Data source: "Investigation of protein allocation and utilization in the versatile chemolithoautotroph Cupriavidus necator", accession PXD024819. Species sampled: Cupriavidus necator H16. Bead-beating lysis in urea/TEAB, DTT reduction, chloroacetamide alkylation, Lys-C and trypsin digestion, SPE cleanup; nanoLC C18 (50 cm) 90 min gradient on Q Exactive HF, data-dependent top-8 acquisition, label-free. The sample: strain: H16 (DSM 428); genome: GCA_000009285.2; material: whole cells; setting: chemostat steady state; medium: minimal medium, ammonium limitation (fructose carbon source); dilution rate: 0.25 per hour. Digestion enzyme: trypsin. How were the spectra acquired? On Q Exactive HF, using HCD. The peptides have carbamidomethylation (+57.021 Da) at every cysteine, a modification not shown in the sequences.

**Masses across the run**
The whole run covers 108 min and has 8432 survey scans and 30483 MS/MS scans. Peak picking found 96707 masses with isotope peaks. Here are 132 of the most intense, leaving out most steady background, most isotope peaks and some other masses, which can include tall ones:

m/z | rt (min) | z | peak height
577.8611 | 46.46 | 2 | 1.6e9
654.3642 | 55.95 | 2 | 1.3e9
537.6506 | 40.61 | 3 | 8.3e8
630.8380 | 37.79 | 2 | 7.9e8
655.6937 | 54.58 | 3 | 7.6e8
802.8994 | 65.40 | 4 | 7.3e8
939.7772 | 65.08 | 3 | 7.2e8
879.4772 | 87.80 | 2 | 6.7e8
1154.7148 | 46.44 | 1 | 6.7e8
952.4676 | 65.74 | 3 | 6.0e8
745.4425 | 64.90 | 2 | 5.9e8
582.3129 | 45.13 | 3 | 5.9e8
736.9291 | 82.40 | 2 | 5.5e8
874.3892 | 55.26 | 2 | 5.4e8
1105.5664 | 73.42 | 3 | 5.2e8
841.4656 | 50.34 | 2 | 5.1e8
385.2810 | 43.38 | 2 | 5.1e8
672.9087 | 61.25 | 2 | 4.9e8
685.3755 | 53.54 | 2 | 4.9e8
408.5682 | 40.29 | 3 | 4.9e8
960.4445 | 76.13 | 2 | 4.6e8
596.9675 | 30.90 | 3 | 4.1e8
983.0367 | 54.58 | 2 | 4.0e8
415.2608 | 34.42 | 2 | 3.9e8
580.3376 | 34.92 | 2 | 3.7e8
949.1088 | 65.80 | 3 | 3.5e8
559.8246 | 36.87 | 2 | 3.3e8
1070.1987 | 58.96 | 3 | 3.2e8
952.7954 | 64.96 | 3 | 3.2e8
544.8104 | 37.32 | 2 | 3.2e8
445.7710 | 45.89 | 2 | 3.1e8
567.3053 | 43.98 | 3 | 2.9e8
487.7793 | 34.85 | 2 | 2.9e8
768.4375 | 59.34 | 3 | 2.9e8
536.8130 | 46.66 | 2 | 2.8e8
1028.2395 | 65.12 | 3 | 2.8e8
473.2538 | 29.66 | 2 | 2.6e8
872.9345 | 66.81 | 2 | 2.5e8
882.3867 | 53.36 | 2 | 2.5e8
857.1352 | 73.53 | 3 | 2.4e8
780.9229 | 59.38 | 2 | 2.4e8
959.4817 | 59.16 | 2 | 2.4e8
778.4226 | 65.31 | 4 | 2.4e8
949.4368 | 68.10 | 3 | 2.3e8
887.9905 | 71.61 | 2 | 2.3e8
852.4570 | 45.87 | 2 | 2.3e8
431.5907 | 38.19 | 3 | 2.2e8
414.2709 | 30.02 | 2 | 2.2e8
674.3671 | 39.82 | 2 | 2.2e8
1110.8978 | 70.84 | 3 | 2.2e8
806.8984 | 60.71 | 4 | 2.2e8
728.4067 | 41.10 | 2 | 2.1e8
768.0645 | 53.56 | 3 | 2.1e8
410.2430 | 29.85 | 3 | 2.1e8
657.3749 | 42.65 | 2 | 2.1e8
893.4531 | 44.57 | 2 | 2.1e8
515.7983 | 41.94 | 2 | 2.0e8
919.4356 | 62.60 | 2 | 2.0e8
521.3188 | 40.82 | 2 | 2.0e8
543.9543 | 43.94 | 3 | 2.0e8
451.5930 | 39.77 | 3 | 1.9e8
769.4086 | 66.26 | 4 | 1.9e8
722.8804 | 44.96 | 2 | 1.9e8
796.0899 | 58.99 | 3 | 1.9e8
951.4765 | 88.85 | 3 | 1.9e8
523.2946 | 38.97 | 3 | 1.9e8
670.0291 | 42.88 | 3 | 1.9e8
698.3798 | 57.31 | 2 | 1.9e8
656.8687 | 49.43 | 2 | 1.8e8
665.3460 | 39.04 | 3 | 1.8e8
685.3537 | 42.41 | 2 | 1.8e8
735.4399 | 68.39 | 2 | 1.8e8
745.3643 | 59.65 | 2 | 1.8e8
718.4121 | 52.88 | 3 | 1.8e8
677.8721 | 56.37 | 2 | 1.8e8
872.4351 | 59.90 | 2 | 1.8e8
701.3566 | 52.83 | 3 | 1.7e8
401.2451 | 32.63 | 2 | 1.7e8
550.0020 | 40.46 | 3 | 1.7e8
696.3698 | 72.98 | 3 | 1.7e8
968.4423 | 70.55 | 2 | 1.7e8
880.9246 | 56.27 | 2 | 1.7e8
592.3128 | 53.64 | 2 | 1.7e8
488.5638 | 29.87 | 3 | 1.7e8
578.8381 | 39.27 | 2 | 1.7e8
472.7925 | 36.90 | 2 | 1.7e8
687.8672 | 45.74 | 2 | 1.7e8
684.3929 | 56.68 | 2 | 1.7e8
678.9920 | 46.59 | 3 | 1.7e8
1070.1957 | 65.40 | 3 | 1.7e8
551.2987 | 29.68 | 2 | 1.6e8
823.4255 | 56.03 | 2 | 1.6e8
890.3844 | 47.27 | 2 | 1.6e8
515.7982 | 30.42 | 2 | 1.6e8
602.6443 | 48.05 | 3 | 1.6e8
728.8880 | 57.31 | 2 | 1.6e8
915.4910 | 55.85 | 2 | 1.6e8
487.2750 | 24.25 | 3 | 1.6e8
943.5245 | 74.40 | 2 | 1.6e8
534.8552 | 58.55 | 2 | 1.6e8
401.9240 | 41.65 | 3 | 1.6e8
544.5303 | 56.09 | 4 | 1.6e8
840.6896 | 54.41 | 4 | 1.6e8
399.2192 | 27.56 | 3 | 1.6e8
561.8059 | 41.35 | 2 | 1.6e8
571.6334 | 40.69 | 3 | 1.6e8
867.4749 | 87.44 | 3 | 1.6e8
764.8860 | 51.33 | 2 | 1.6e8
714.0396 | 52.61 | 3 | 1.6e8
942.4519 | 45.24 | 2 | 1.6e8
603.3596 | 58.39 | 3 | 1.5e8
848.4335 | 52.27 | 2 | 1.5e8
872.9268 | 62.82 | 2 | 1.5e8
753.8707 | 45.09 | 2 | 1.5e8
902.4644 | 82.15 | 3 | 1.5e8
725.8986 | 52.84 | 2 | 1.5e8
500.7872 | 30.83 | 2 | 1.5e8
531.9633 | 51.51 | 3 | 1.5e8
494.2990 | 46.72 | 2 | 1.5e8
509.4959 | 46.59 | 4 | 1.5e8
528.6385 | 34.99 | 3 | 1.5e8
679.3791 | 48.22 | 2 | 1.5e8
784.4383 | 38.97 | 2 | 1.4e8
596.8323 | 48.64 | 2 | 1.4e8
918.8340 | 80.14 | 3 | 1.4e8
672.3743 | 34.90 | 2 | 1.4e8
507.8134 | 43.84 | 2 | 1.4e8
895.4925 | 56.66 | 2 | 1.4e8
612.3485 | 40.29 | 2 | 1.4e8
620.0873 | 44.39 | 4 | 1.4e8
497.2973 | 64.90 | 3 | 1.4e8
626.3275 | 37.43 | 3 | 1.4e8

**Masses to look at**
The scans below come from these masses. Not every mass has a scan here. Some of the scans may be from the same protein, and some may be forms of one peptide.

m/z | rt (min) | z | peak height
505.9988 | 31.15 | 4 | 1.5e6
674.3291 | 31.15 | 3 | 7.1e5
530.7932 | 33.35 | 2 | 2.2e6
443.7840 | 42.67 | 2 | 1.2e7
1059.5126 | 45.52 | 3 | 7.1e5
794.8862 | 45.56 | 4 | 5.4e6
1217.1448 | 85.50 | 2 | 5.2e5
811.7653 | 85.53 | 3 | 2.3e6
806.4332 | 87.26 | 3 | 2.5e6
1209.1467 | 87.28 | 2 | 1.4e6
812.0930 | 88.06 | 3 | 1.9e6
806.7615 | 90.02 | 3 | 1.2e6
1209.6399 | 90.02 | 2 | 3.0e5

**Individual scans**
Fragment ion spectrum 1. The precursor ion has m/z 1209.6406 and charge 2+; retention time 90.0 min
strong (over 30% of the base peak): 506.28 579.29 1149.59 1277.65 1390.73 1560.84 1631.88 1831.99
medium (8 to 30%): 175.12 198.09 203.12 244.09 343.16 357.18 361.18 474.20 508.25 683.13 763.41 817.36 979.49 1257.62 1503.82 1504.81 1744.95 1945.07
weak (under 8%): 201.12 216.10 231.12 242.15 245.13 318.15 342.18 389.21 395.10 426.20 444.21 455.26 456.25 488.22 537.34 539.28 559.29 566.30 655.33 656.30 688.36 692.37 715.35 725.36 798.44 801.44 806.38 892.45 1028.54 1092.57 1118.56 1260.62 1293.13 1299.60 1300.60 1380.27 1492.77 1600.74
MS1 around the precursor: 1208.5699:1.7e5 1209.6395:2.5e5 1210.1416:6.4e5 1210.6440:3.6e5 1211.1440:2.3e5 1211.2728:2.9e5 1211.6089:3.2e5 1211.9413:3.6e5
Assignment: MVN[Deamidated]QISIAGLIQGLSEAIAFGER - moderate, 75%; alternatively MVNQ[Deamidated]ISIAGLIQGLSEAIAFGER - very weak, 15%
From: 3-Hydroxyisobutyrate dehydrogenase (H16_B1657, Q0K0N2)
Matched peaks for the first candidate:
m/z 175.12: y1
m/z 361.18: y3
m/z 508.25: y4
m/z 579.29: y5
m/z 692.37: y6
m/z 763.41: y7
m/z 892.45: y8
m/z 979.49: y9
m/z 1092.57: y10
m/z 1149.59: y11
m/z 1277.65: y12
m/z 1390.73: y13
m/z 1503.82: y14
m/z 1560.84: y15
m/z 1631.88: y16
m/z 1744.95: y17
m/z 1831.99: y18
m/z 1945.07: y19
m/z 231.12: b2
m/z 474.20: b4
m/z 1028.54: b10
m/z 566.30: y11-H2O 2+
m/z 1260.62: y12-NH3
m/z 656.30: b6-H2O
m/z 203.12: a2
m/z 318.15: a3
m/z 201.12: int(IS)
m/z 216.10: int(N[Deamidated]Q-CO)
m/z 242.15: int(QI)
m/z 244.09: int(N[Deamidated]Q)
m/z 343.16: int(VN[Deamidated]Q)
m/z 357.18: int(N[Deamidated]QI)
m/z 444.21: int(N[Deamidated]QIS)
m/z 456.25: int(VN[Deamidated]QI)
m/z 1504.81: y14 isotope

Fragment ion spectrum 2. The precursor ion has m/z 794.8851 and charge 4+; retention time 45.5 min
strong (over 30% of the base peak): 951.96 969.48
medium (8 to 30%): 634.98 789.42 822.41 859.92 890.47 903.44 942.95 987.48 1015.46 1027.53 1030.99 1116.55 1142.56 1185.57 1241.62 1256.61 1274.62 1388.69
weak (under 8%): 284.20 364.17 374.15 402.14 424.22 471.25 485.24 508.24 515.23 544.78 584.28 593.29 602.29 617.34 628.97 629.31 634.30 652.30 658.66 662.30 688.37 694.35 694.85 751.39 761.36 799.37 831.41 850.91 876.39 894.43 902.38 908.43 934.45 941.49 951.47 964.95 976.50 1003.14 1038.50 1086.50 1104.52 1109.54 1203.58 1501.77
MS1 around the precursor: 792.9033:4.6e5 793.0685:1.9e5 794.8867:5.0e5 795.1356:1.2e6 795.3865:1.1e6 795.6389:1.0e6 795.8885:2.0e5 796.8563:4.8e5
Assignment: AVLTGHDGAFFSAPSGCIFVDHTTASANVAR - very strong, 99%
From: 3-Hydroxyisobutyrate dehydrogenase (H16_B1657, Q0K0N2)
Matched peaks:
m/z 617.34: y6
m/z 688.37: y7
m/z 789.42: y8
m/z 890.47: y9
m/z 1027.53: y10
m/z 1142.56: y11
m/z 1241.62: y12
m/z 1388.69: y13
m/z 694.85: y13 2+
m/z 1501.77: y14
m/z 831.41: y15 2+
m/z 859.92: y16 2+
m/z 903.44: y17 2+
m/z 951.96: y18 2+
m/z 634.98: y18 3+
m/z 987.48: y19 2+
m/z 658.66: y19 3+
m/z 1030.99: y20 2+
m/z 284.20: b3
m/z 694.35: b7
m/z 822.41: b9
m/z 969.48: b10
m/z 485.24: b10 2+
m/z 1116.55: b11
m/z 1203.58: b12
m/z 602.29: b12 2+
m/z 1274.62: b13
m/z 850.91: y16-H2O 2+
m/z 894.43: y17-H2O 2+
m/z 942.95: y18-H2O 2+
m/z 951.47: b10-H2O
m/z 1185.57: b12-H2O
m/z 593.29: b12-H2O 2+
m/z 1256.61: b13-H2O
m/z 941.49: a10
m/z 402.14: int(PSGC)
m/z 515.23: int(PSGCI)
m/z 662.30: int(PSGCIF)

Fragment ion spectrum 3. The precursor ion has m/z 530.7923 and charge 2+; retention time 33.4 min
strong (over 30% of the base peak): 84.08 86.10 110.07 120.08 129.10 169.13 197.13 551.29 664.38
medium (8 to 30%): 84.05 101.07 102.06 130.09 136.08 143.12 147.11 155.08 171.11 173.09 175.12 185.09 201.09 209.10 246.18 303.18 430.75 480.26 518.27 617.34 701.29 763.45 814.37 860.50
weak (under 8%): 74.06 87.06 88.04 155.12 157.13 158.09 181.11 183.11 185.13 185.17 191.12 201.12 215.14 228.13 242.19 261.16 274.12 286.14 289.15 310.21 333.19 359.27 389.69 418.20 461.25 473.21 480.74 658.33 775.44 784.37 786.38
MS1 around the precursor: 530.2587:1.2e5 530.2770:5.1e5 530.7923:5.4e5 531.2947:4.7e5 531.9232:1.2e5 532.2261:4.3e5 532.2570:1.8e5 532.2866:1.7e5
Assignment: AEPVIAAYAR - very strong, 99%
From: 3-Hydroxyisobutyrate dehydrogenase (H16_B1657, Q0K0N2)
Matched peaks:
m/z 175.12: y1
m/z 480.26: y4
m/z 551.29: y5
m/z 664.38: y6
m/z 763.45: y7
m/z 860.50: y8
m/z 430.75: y8 2+
m/z 201.09: b2
m/z 158.09: y1-NH3
m/z 173.09: a2
m/z 310.21: int(PVI)
m/z 84.05: E-H2O immonium
m/z 86.10: L/I immonium
m/z 102.06: E immonium
m/z 136.08: Y immonium

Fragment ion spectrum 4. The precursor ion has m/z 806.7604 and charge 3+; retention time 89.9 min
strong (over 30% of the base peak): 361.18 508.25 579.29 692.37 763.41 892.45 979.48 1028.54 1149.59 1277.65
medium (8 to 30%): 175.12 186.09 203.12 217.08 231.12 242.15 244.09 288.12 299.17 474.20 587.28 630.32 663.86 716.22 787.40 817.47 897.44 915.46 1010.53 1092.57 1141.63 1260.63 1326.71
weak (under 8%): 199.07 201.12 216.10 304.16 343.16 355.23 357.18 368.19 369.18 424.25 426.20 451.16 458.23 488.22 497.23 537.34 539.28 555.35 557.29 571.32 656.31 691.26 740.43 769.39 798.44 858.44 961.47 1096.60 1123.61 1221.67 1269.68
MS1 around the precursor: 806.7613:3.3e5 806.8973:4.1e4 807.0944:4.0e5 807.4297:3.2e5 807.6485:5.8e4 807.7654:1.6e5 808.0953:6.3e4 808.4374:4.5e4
Assignment: MVN[Deamidated]QISIAGLIQGLSEAIAFGER - strong, 90%; alternatively MVNQ[Deamidated]ISIAGLIQGLSEAIAFGER - very weak, 10%
From: 3-Hydroxyisobutyrate dehydrogenase (H16_B1657, Q0K0N2)
Matched peaks for the first candidate:
m/z 175.12: y1
m/z 304.16: y2
m/z 361.18: y3
m/z 508.25: y4
m/z 579.29: y5
m/z 692.37: y6
m/z 763.41: y7
m/z 892.45: y8
m/z 979.48: y9
m/z 1092.57: y10
m/z 1149.59: y11
m/z 1277.65: y12
m/z 231.12: b2
m/z 474.20: b4
m/z 587.28: b5
m/z 787.40: b7
m/z 858.44: b8
m/z 915.46: b9
m/z 1028.54: b10
m/z 1141.63: b11
m/z 1269.68: b12
m/z 1326.71: b13
m/z 961.47: y9-H2O
m/z 1260.63: y12-NH3
m/z 630.32: y12-H2O 2+
m/z 656.31: b6-H2O
m/z 769.39: b7-H2O
m/z 897.44: b9-H2O
m/z 1010.53: b10-H2O
m/z 1123.61: b11-H2O
m/z 203.12: a2
m/z 186.09: int(QG)
m/z 199.07: int(SE-H2O)
m/z 201.12: int(IS)
m/z 216.10: int(N[Deamidated]Q-CO)
m/z 217.08: int(SE)
m/z 242.15: int(QI)
m/z 244.09: int(N[Deamidated]Q)
m/z 288.12: int(SEA)
m/z 299.17: int(IQG)
m/z 343.16: int(VN[Deamidated]Q)
m/z 355.23: int(LIQ)
m/z 357.18: int(N[Deamidated]QI)

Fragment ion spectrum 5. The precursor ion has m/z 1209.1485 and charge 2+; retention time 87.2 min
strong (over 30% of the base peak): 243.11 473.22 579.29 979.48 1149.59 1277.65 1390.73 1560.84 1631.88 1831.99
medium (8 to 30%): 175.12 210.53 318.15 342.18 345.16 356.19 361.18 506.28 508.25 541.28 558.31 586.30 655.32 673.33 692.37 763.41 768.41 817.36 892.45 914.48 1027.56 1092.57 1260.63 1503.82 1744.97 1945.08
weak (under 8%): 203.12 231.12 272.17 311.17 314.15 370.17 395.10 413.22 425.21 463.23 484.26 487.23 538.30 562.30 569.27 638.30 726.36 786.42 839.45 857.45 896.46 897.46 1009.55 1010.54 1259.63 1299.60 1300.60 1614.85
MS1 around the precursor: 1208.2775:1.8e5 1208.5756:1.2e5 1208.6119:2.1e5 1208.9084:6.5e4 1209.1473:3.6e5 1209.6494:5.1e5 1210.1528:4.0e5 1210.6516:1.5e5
Compared with scan 4, this peptide measures about 0.98 Da lighter. Recurring here: scan 4's y5, y6, y7, y8, y9, y10, y11 and y12. Shifted by that mass: that scan's b4 to 473.22, b5 to 586.30, b7 to 786.42, b8 to 857.45, b9 to 914.48.
Assignment: MVNQISIAGLIQGLSEAIAFGER - very strong, 99%
From: 3-Hydroxyisobutyrate dehydrogenase (H16_B1657, Q0K0N2)
Matched peaks:
m/z 175.12: y1
m/z 361.18: y3
m/z 508.25: y4
m/z 579.29: y5
m/z 692.37: y6
m/z 763.41: y7
m/z 892.45: y8
m/z 979.48: y9
m/z 1092.57: y10
m/z 1149.59: y11
m/z 1277.65: y12
m/z 1390.73: y13
m/z 1503.82: y14
m/z 1560.84: y15
m/z 1631.88: y16
m/z 1744.97: y17
m/z 1831.99: y18
m/z 1945.08: y19
m/z 231.12: b2
m/z 345.16: b3
m/z 473.22: b4
m/z 586.30: b5
m/z 673.33: b6
m/z 786.42: b7
m/z 857.45: b8
m/z 914.48: b9
m/z 1027.56: b10
m/z 1259.63: y12-H2O
m/z 1260.63: y12-NH3
m/z 1614.85: y16-NH3
m/z 569.27: b5-NH3
m/z 655.32: b6-H2O
m/z 768.41: b7-H2O
m/z 839.45: b8-H2O
m/z 896.46: b9-H2O
m/z 897.46: b9-NH3
m/z 1009.55: b10-H2O
m/z 1010.54: b10-NH3
m/z 203.12: a2
m/z 558.31: a5
m/z 243.11: int(NQ)
m/z 342.18: int(VNQ)
m/z 356.19: int(NQI)

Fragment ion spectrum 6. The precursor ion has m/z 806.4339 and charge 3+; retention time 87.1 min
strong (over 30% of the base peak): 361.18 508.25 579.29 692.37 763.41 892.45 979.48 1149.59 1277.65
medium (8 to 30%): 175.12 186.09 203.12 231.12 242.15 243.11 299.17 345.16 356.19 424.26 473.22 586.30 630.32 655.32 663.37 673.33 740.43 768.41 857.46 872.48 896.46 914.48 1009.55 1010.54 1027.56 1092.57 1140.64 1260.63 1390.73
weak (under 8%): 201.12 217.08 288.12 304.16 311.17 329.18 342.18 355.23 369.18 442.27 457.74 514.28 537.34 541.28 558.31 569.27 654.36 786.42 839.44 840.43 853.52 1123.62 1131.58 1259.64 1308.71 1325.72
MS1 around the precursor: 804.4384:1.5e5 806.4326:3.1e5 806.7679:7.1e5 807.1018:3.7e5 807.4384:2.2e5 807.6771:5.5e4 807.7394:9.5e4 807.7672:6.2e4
Same neutral mass as scan 5, at another charge and at about the same time. Recurring here: scan 5's y6, y7, y8, y9, y10, y11, y12 and y13.
Assignment: MVNQISIAGLIQGLSEAIAFGER - very strong, 99%
From: 3-Hydroxyisobutyrate dehydrogenase (H16_B1657, Q0K0N2)
Matched peaks:
m/z 175.12: y1
m/z 304.16: y2
m/z 361.18: y3
m/z 508.25: y4
m/z 579.29: y5
m/z 692.37: y6
m/z 763.41: y7
m/z 892.45: y8
m/z 979.48: y9
m/z 1092.57: y10
m/z 1149.59: y11
m/z 1277.65: y12
m/z 1390.73: y13
m/z 231.12: b2
m/z 345.16: b3
m/z 473.22: b4
m/z 586.30: b5
m/z 673.33: b6
m/z 786.42: b7
m/z 857.46: b8
m/z 914.48: b9
m/z 1027.56: b10
m/z 1140.64: b11
m/z 1325.72: b13
m/z 1131.58: y11-H2O
m/z 1259.64: y12-H2O
m/z 1260.63: y12-NH3
m/z 630.32: y12-H2O 2+
m/z 569.27: b5-NH3
m/z 655.32: b6-H2O
m/z 768.41: b7-H2O
m/z 839.44: b8-H2O
m/z 840.43: b8-NH3
m/z 896.46: b9-H2O
m/z 1009.55: b10-H2O
m/z 1010.54: b10-NH3
m/z 1123.62: b11-NH3
m/z 203.12: a2
m/z 558.31: a5
m/z 186.09: int(QG)
m/z 201.12: int(IS)
m/z 217.08: int(SE)
m/z 242.15: int(QI)
m/z 243.11: int(NQ)
m/z 288.12: int(SEA)
m/z 299.17: int(IQG)
m/z 311.17: int(QIS-H2O)
m/z 329.18: int(QIS)
m/z 342.18: int(VNQ)
m/z 355.23: int(LIQ)
m/z 356.19: int(NQI)
m/z 442.27: int(QISI)

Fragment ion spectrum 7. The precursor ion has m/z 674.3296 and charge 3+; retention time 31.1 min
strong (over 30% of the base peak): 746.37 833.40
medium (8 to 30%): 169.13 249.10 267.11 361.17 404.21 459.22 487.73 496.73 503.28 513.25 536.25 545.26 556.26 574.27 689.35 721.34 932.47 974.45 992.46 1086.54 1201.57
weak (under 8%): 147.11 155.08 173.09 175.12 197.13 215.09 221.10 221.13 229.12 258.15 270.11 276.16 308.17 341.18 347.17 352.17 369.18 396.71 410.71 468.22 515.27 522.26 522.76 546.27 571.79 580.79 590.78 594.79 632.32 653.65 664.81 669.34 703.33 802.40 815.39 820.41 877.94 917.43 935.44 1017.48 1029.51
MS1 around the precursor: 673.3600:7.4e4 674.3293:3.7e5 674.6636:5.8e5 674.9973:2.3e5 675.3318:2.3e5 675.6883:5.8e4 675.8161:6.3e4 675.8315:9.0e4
Assignment: EHGLHFVDGPVSGGEVGAEK - very strong, 99%
From: 3-Hydroxyisobutyrate dehydrogenase (H16_B1657, Q0K0N2)
Matched peaks:
m/z 147.11: y1
m/z 276.16: y2
m/z 404.21: y4
m/z 503.28: y5
m/z 632.32: y6
m/z 689.35: y7
m/z 746.37: y8
m/z 833.40: y9
m/z 932.47: y10
m/z 1029.51: y11
m/z 515.27: y11 2+
m/z 1086.54: y12
m/z 1201.57: y13
m/z 877.94: y18 2+
m/z 267.11: b2
m/z 574.27: b5
m/z 721.34: b6
m/z 361.17: b6 2+
m/z 820.41: b7
m/z 410.71: b7 2+
m/z 935.44: b8
m/z 468.22: b8 2+
m/z 992.46: b9
m/z 496.73: b9 2+
m/z 545.26: b10 2+
m/z 594.79: b11 2+
m/z 258.15: y2-H2O
m/z 815.39: y9-H2O
m/z 249.10: b2-H2O
m/z 556.26: b5-H2O
m/z 703.33: b6-H2O
m/z 352.17: b6-H2O 2+
m/z 802.40: b7-H2O
m/z 917.43: b8-H2O
m/z 459.22: b8-H2O 2+
m/z 974.45: b9-H2O
m/z 487.73: b9-H2O 2+
m/z 536.25: b10-H2O 2+
m/z 155.08: int(GP)
m/z 169.13: int(PV-CO)
m/z 197.13: int(PV)
m/z 229.12: int(EV)
m/z 270.11: int(DGP)
m/z 308.17: int(HGL)
m/z 341.18: int(GPVS)
m/z 369.18: int(VDGP)

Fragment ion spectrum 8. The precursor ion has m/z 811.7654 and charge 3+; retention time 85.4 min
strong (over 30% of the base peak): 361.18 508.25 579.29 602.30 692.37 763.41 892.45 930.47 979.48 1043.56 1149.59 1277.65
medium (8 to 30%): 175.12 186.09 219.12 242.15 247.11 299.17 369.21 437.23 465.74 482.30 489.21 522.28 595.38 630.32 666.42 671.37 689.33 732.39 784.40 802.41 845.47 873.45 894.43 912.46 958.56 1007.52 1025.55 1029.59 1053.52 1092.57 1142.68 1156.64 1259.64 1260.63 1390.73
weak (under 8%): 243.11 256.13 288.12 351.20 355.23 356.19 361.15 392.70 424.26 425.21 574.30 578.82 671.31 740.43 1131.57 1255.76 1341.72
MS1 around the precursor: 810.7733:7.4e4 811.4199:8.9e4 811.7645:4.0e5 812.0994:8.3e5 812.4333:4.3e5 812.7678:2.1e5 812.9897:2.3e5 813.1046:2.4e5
Relative to scan 5, this peptide measures about 15.99 Da heavier. Recurring here: scan 5's y6, y7, y8, y9, y10, y11, y12 and y13. Shifted by that mass: scan 5's b2 to 247.11, b3 to 361.15, b4 to 489.21, b5 to 602.30, b6 to 689.33.
Assignment: M[Oxidation]VNQISIAGLIQGLSEAIAFGER - very strong, 99%
From: 3-Hydroxyisobutyrate dehydrogenase (H16_B1657, Q0K0N2)
Matched peaks:
m/z 175.12: y1
m/z 361.18: y3
m/z 508.25: y4
m/z 579.29: y5
m/z 692.37: y6
m/z 763.41: y7
m/z 892.45: y8
m/z 979.48: y9
m/z 1092.57: y10
m/z 1149.59: y11
m/z 1277.65: y12
m/z 1390.73: y13
m/z 247.11: b2
m/z 361.15: b3
m/z 489.21: b4
m/z 602.30: b5
m/z 689.33: b6
m/z 802.41: b7
m/z 873.45: b8
m/z 930.47: b9
m/z 1043.56: b10
m/z 1156.64: b11
m/z 1341.72: b13
m/z 1131.57: y11-H2O
m/z 1259.64: y12-H2O
m/z 1260.63: y12-NH3
m/z 630.32: y12-H2O 2+
m/z 425.21: b4-CH4SO
m/z 671.31: b6-H2O
m/z 784.40: b7-H2O
m/z 912.46: b9-H2O
m/z 1025.55: b10-H2O
m/z 219.12: a2
m/z 574.30: a5
m/z 186.09: int(QG)
m/z 242.15: int(QI)
m/z 243.11: int(NQ)
m/z 288.12: int(SEA)
m/z 299.17: int(IQG)
m/z 355.23: int(LIQ)
m/z 356.19: int(NQI)

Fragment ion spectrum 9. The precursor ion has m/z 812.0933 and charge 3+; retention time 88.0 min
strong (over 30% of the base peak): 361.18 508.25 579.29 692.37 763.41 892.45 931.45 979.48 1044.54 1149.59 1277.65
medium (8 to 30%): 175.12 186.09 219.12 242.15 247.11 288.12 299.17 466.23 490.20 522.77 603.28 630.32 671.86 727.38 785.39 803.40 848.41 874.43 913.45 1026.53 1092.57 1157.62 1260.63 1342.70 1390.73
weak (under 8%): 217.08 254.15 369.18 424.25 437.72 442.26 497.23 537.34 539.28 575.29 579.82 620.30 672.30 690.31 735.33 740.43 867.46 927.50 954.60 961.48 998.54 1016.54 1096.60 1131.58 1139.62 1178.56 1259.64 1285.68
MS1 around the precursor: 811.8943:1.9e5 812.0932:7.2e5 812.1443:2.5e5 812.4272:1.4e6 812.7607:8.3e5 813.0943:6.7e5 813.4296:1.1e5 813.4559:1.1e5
Against scan 8, the neutral mass is about 0.98 Da heavier. Shared peaks include that scan's y6, y7, y8, y9, y10, y11, y12 and y13. Moved by the same mass: that scan's b4 to 490.20, b5 to 603.28, b6 to 690.31, b7 to 803.40, b8 to 874.43.
Assignment: M[Oxidation]VN[Deamidated]QISIAGLIQGLSEAIAFGER - strong, 90%; alternatively M[Oxidation]VNQ[Deamidated]ISIAGLIQGLSEAIAFGER - very weak, 10%
From: 3-Hydroxyisobutyrate dehydrogenase (H16_B1657, Q0K0N2)
Matched peaks for the first candidate:
m/z 175.12: y1
m/z 361.18: y3
m/z 508.25: y4
m/z 579.29: y5
m/z 692.37: y6
m/z 763.41: y7
m/z 892.45: y8
m/z 979.48: y9
m/z 1092.57: y10
m/z 1149.59: y11
m/z 1277.65: y12
m/z 1390.73: y13
m/z 247.11: b2
m/z 490.20: b4
m/z 603.28: b5
m/z 690.31: b6
m/z 803.40: b7
m/z 874.43: b8
m/z 931.45: b9
m/z 1044.54: b10
m/z 1157.62: b11
m/z 1285.68: b12
m/z 1342.70: b13
m/z 437.72: y8-H2O 2+
m/z 961.48: y9-H2O
m/z 1131.58: y11-H2O
m/z 1259.64: y12-H2O
m/z 1260.63: y12-NH3
m/z 630.32: y12-H2O 2+
m/z 539.28: b5-CH4SO
m/z 672.30: b6-H2O
m/z 785.39: b7-H2O
m/z 867.46: b9-CH4SO
m/z 913.45: b9-H2O
m/z 1026.53: b10-H2O
m/z 1139.62: b11-H2O
m/z 219.12: a2
m/z 575.29: a5
m/z 1016.54: a10
m/z 186.09: int(QG)
m/z 217.08: int(SE)
m/z 242.15: int(QI)
m/z 288.12: int(SEA)
m/z 299.17: int(IQG)
m/z 442.26: int(QISI)

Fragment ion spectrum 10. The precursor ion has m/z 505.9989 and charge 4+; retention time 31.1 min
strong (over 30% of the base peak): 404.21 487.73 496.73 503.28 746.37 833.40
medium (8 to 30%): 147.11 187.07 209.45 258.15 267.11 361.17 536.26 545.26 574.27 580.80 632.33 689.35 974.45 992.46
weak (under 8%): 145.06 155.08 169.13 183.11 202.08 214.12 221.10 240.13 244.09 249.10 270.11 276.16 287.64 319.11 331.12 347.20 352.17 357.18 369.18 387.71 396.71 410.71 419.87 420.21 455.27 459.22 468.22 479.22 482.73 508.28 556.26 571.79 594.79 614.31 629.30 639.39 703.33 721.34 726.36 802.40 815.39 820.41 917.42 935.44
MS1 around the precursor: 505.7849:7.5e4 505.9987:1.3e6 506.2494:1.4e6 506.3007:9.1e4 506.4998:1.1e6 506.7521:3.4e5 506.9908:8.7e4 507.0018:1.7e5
Same neutral mass as scan 7, in a different charge state and at about the same time. Shared peaks include that scan's y1, y2, y4, y5, y6, y7, y8 and y9.
Assignment: EHGLHFVDGPVSGGEVGAEK - very strong, 99%
From: 3-Hydroxyisobutyrate dehydrogenase (H16_B1657, Q0K0N2)
Matched peaks:
m/z 147.11: y1
m/z 276.16: y2
m/z 347.20: y3
m/z 404.21: y4
m/z 503.28: y5
m/z 632.33: y6
m/z 689.35: y7
m/z 746.37: y8
m/z 833.40: y9
m/z 267.11: b2
m/z 574.27: b5
m/z 287.64: b5 2+
m/z 721.34: b6
m/z 361.17: b6 2+
m/z 820.41: b7
m/z 410.71: b7 2+
m/z 935.44: b8
m/z 468.22: b8 2+
m/z 992.46: b9
m/z 496.73: b9 2+
m/z 545.26: b10 2+
m/z 594.79: b11 2+
m/z 258.15: y2-H2O
m/z 614.31: y6-H2O
m/z 815.39: y9-H2O
m/z 249.10: b2-H2O
m/z 556.26: b5-H2O
m/z 703.33: b6-H2O
m/z 352.17: b6-H2O 2+
m/z 802.40: b7-H2O
m/z 917.42: b8-H2O
m/z 459.22: b8-H2O 2+
m/z 974.45: b9-H2O
m/z 487.73: b9-H2O 2+
m/z 536.26: b10-H2O 2+
m/z 629.30: b12-H2O 2+
m/z 145.06: int(SG)
m/z 155.08: int(GP)
m/z 187.07: int(GE)
m/z 202.08: int(SGG)
m/z 244.09: int(GGE)
m/z 270.11: int(DGP)
m/z 331.12: int(SGGE)
m/z 357.18: int(EVGA)
m/z 369.18: int(VDGP)

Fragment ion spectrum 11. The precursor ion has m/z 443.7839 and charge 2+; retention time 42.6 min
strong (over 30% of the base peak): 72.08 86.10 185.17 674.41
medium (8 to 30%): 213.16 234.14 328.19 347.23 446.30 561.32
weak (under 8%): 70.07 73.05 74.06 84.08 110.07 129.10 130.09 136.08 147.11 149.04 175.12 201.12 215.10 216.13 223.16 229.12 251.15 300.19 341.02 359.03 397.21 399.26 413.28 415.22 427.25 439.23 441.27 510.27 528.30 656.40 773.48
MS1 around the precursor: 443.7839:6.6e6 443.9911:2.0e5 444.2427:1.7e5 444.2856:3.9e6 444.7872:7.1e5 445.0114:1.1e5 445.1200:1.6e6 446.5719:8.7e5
Assignment: LVLDVISK - very strong, 99%
From: 3-Hydroxyisobutyrate dehydrogenase (H16_B1657, Q0K0N2)
Matched peaks:
m/z 147.11: y1
m/z 234.14: y2
m/z 347.23: y3
m/z 446.30: y4
m/z 561.32: y5
m/z 674.41: y6
m/z 773.48: y7
m/z 213.16: b2
m/z 441.27: b4
m/z 129.10: y1-H2O
m/z 130.09: y1-NH3
m/z 216.13: y2-H2O
m/z 656.40: y6-H2O
m/z 185.17: a2
m/z 413.28: a4
m/z 201.12: int(IS)
m/z 215.10: int(DV)
m/z 229.12: int(LD)
m/z 300.19: int(VIS)
m/z 328.19: int(VLD)
m/z 415.22: int(DVIS)
m/z 427.25: int(VLDV)
m/z 72.08: V immonium
m/z 84.08: K-NH3 immonium
m/z 86.10: L/I immonium

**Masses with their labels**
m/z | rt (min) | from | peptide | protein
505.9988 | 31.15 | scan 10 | EHGLHFVDGPVSGGEVGAEK | 3-Hydroxyisobutyrate dehydrogenase (Q0K0N2)
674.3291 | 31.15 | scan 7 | EHGLHFVDGPVSGGEVGAEK | 3-Hydroxyisobutyrate dehydrogenase (Q0K0N2)
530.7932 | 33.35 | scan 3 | AEPVIAAYAR | 3-Hydroxyisobutyrate dehydrogenase (Q0K0N2)
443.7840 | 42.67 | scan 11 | LVLDVISK | 3-Hydroxyisobutyrate dehydrogenase (Q0K0N2)
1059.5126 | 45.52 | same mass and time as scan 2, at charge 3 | AVLTGHDGAFFSAPSGCIFVDHTTASANVAR | 3-Hydroxyisobutyrate dehydrogenase (Q0K0N2)
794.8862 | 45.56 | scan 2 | AVLTGHDGAFFSAPSGCIFVDHTTASANVAR | 3-Hydroxyisobutyrate dehydrogenase (Q0K0N2)
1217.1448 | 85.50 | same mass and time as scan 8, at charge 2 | M[Oxidation]VNQISIAGLIQGLSEAIAFGER | 3-Hydroxyisobutyrate dehydrogenase (Q0K0N2)
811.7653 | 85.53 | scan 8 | M[Oxidation]VNQISIAGLIQGLSEAIAFGER | 3-Hydroxyisobutyrate dehydrogenase (Q0K0N2)
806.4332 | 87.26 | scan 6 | MVNQISIAGLIQGLSEAIAFGER | 3-Hydroxyisobutyrate dehydrogenase (Q0K0N2)
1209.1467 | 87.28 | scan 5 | MVNQISIAGLIQGLSEAIAFGER | 3-Hydroxyisobutyrate dehydrogenase (Q0K0N2)
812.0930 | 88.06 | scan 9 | M[Oxidation]VN[Deamidated]QISIAGLIQGLSEAIAFGER (site uncertain) | 3-Hydroxyisobutyrate dehydrogenase (Q0K0N2)
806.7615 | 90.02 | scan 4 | MVN[Deamidated]QISIAGLIQGLSEAIAFGER (site uncertain) | 3-Hydroxyisobutyrate dehydrogenase (Q0K0N2)
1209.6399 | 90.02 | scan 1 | MVN[Deamidated]QISIAGLIQGLSEAIAFGER (uncertain) | 3-Hydroxyisobutyrate dehydrogenase (Q0K0N2)

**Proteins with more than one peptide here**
- Scans 1, 2, 3, 4, 5, 6, 7, 8, 9, 10 and 11: 5 peptides of 3-Hydroxyisobutyrate dehydrogenase (H16_B1657, Q0K0N2). These scans cover residues 73-103, 111-130, 147-156, 172-194 and 201-208 of its 292 residues.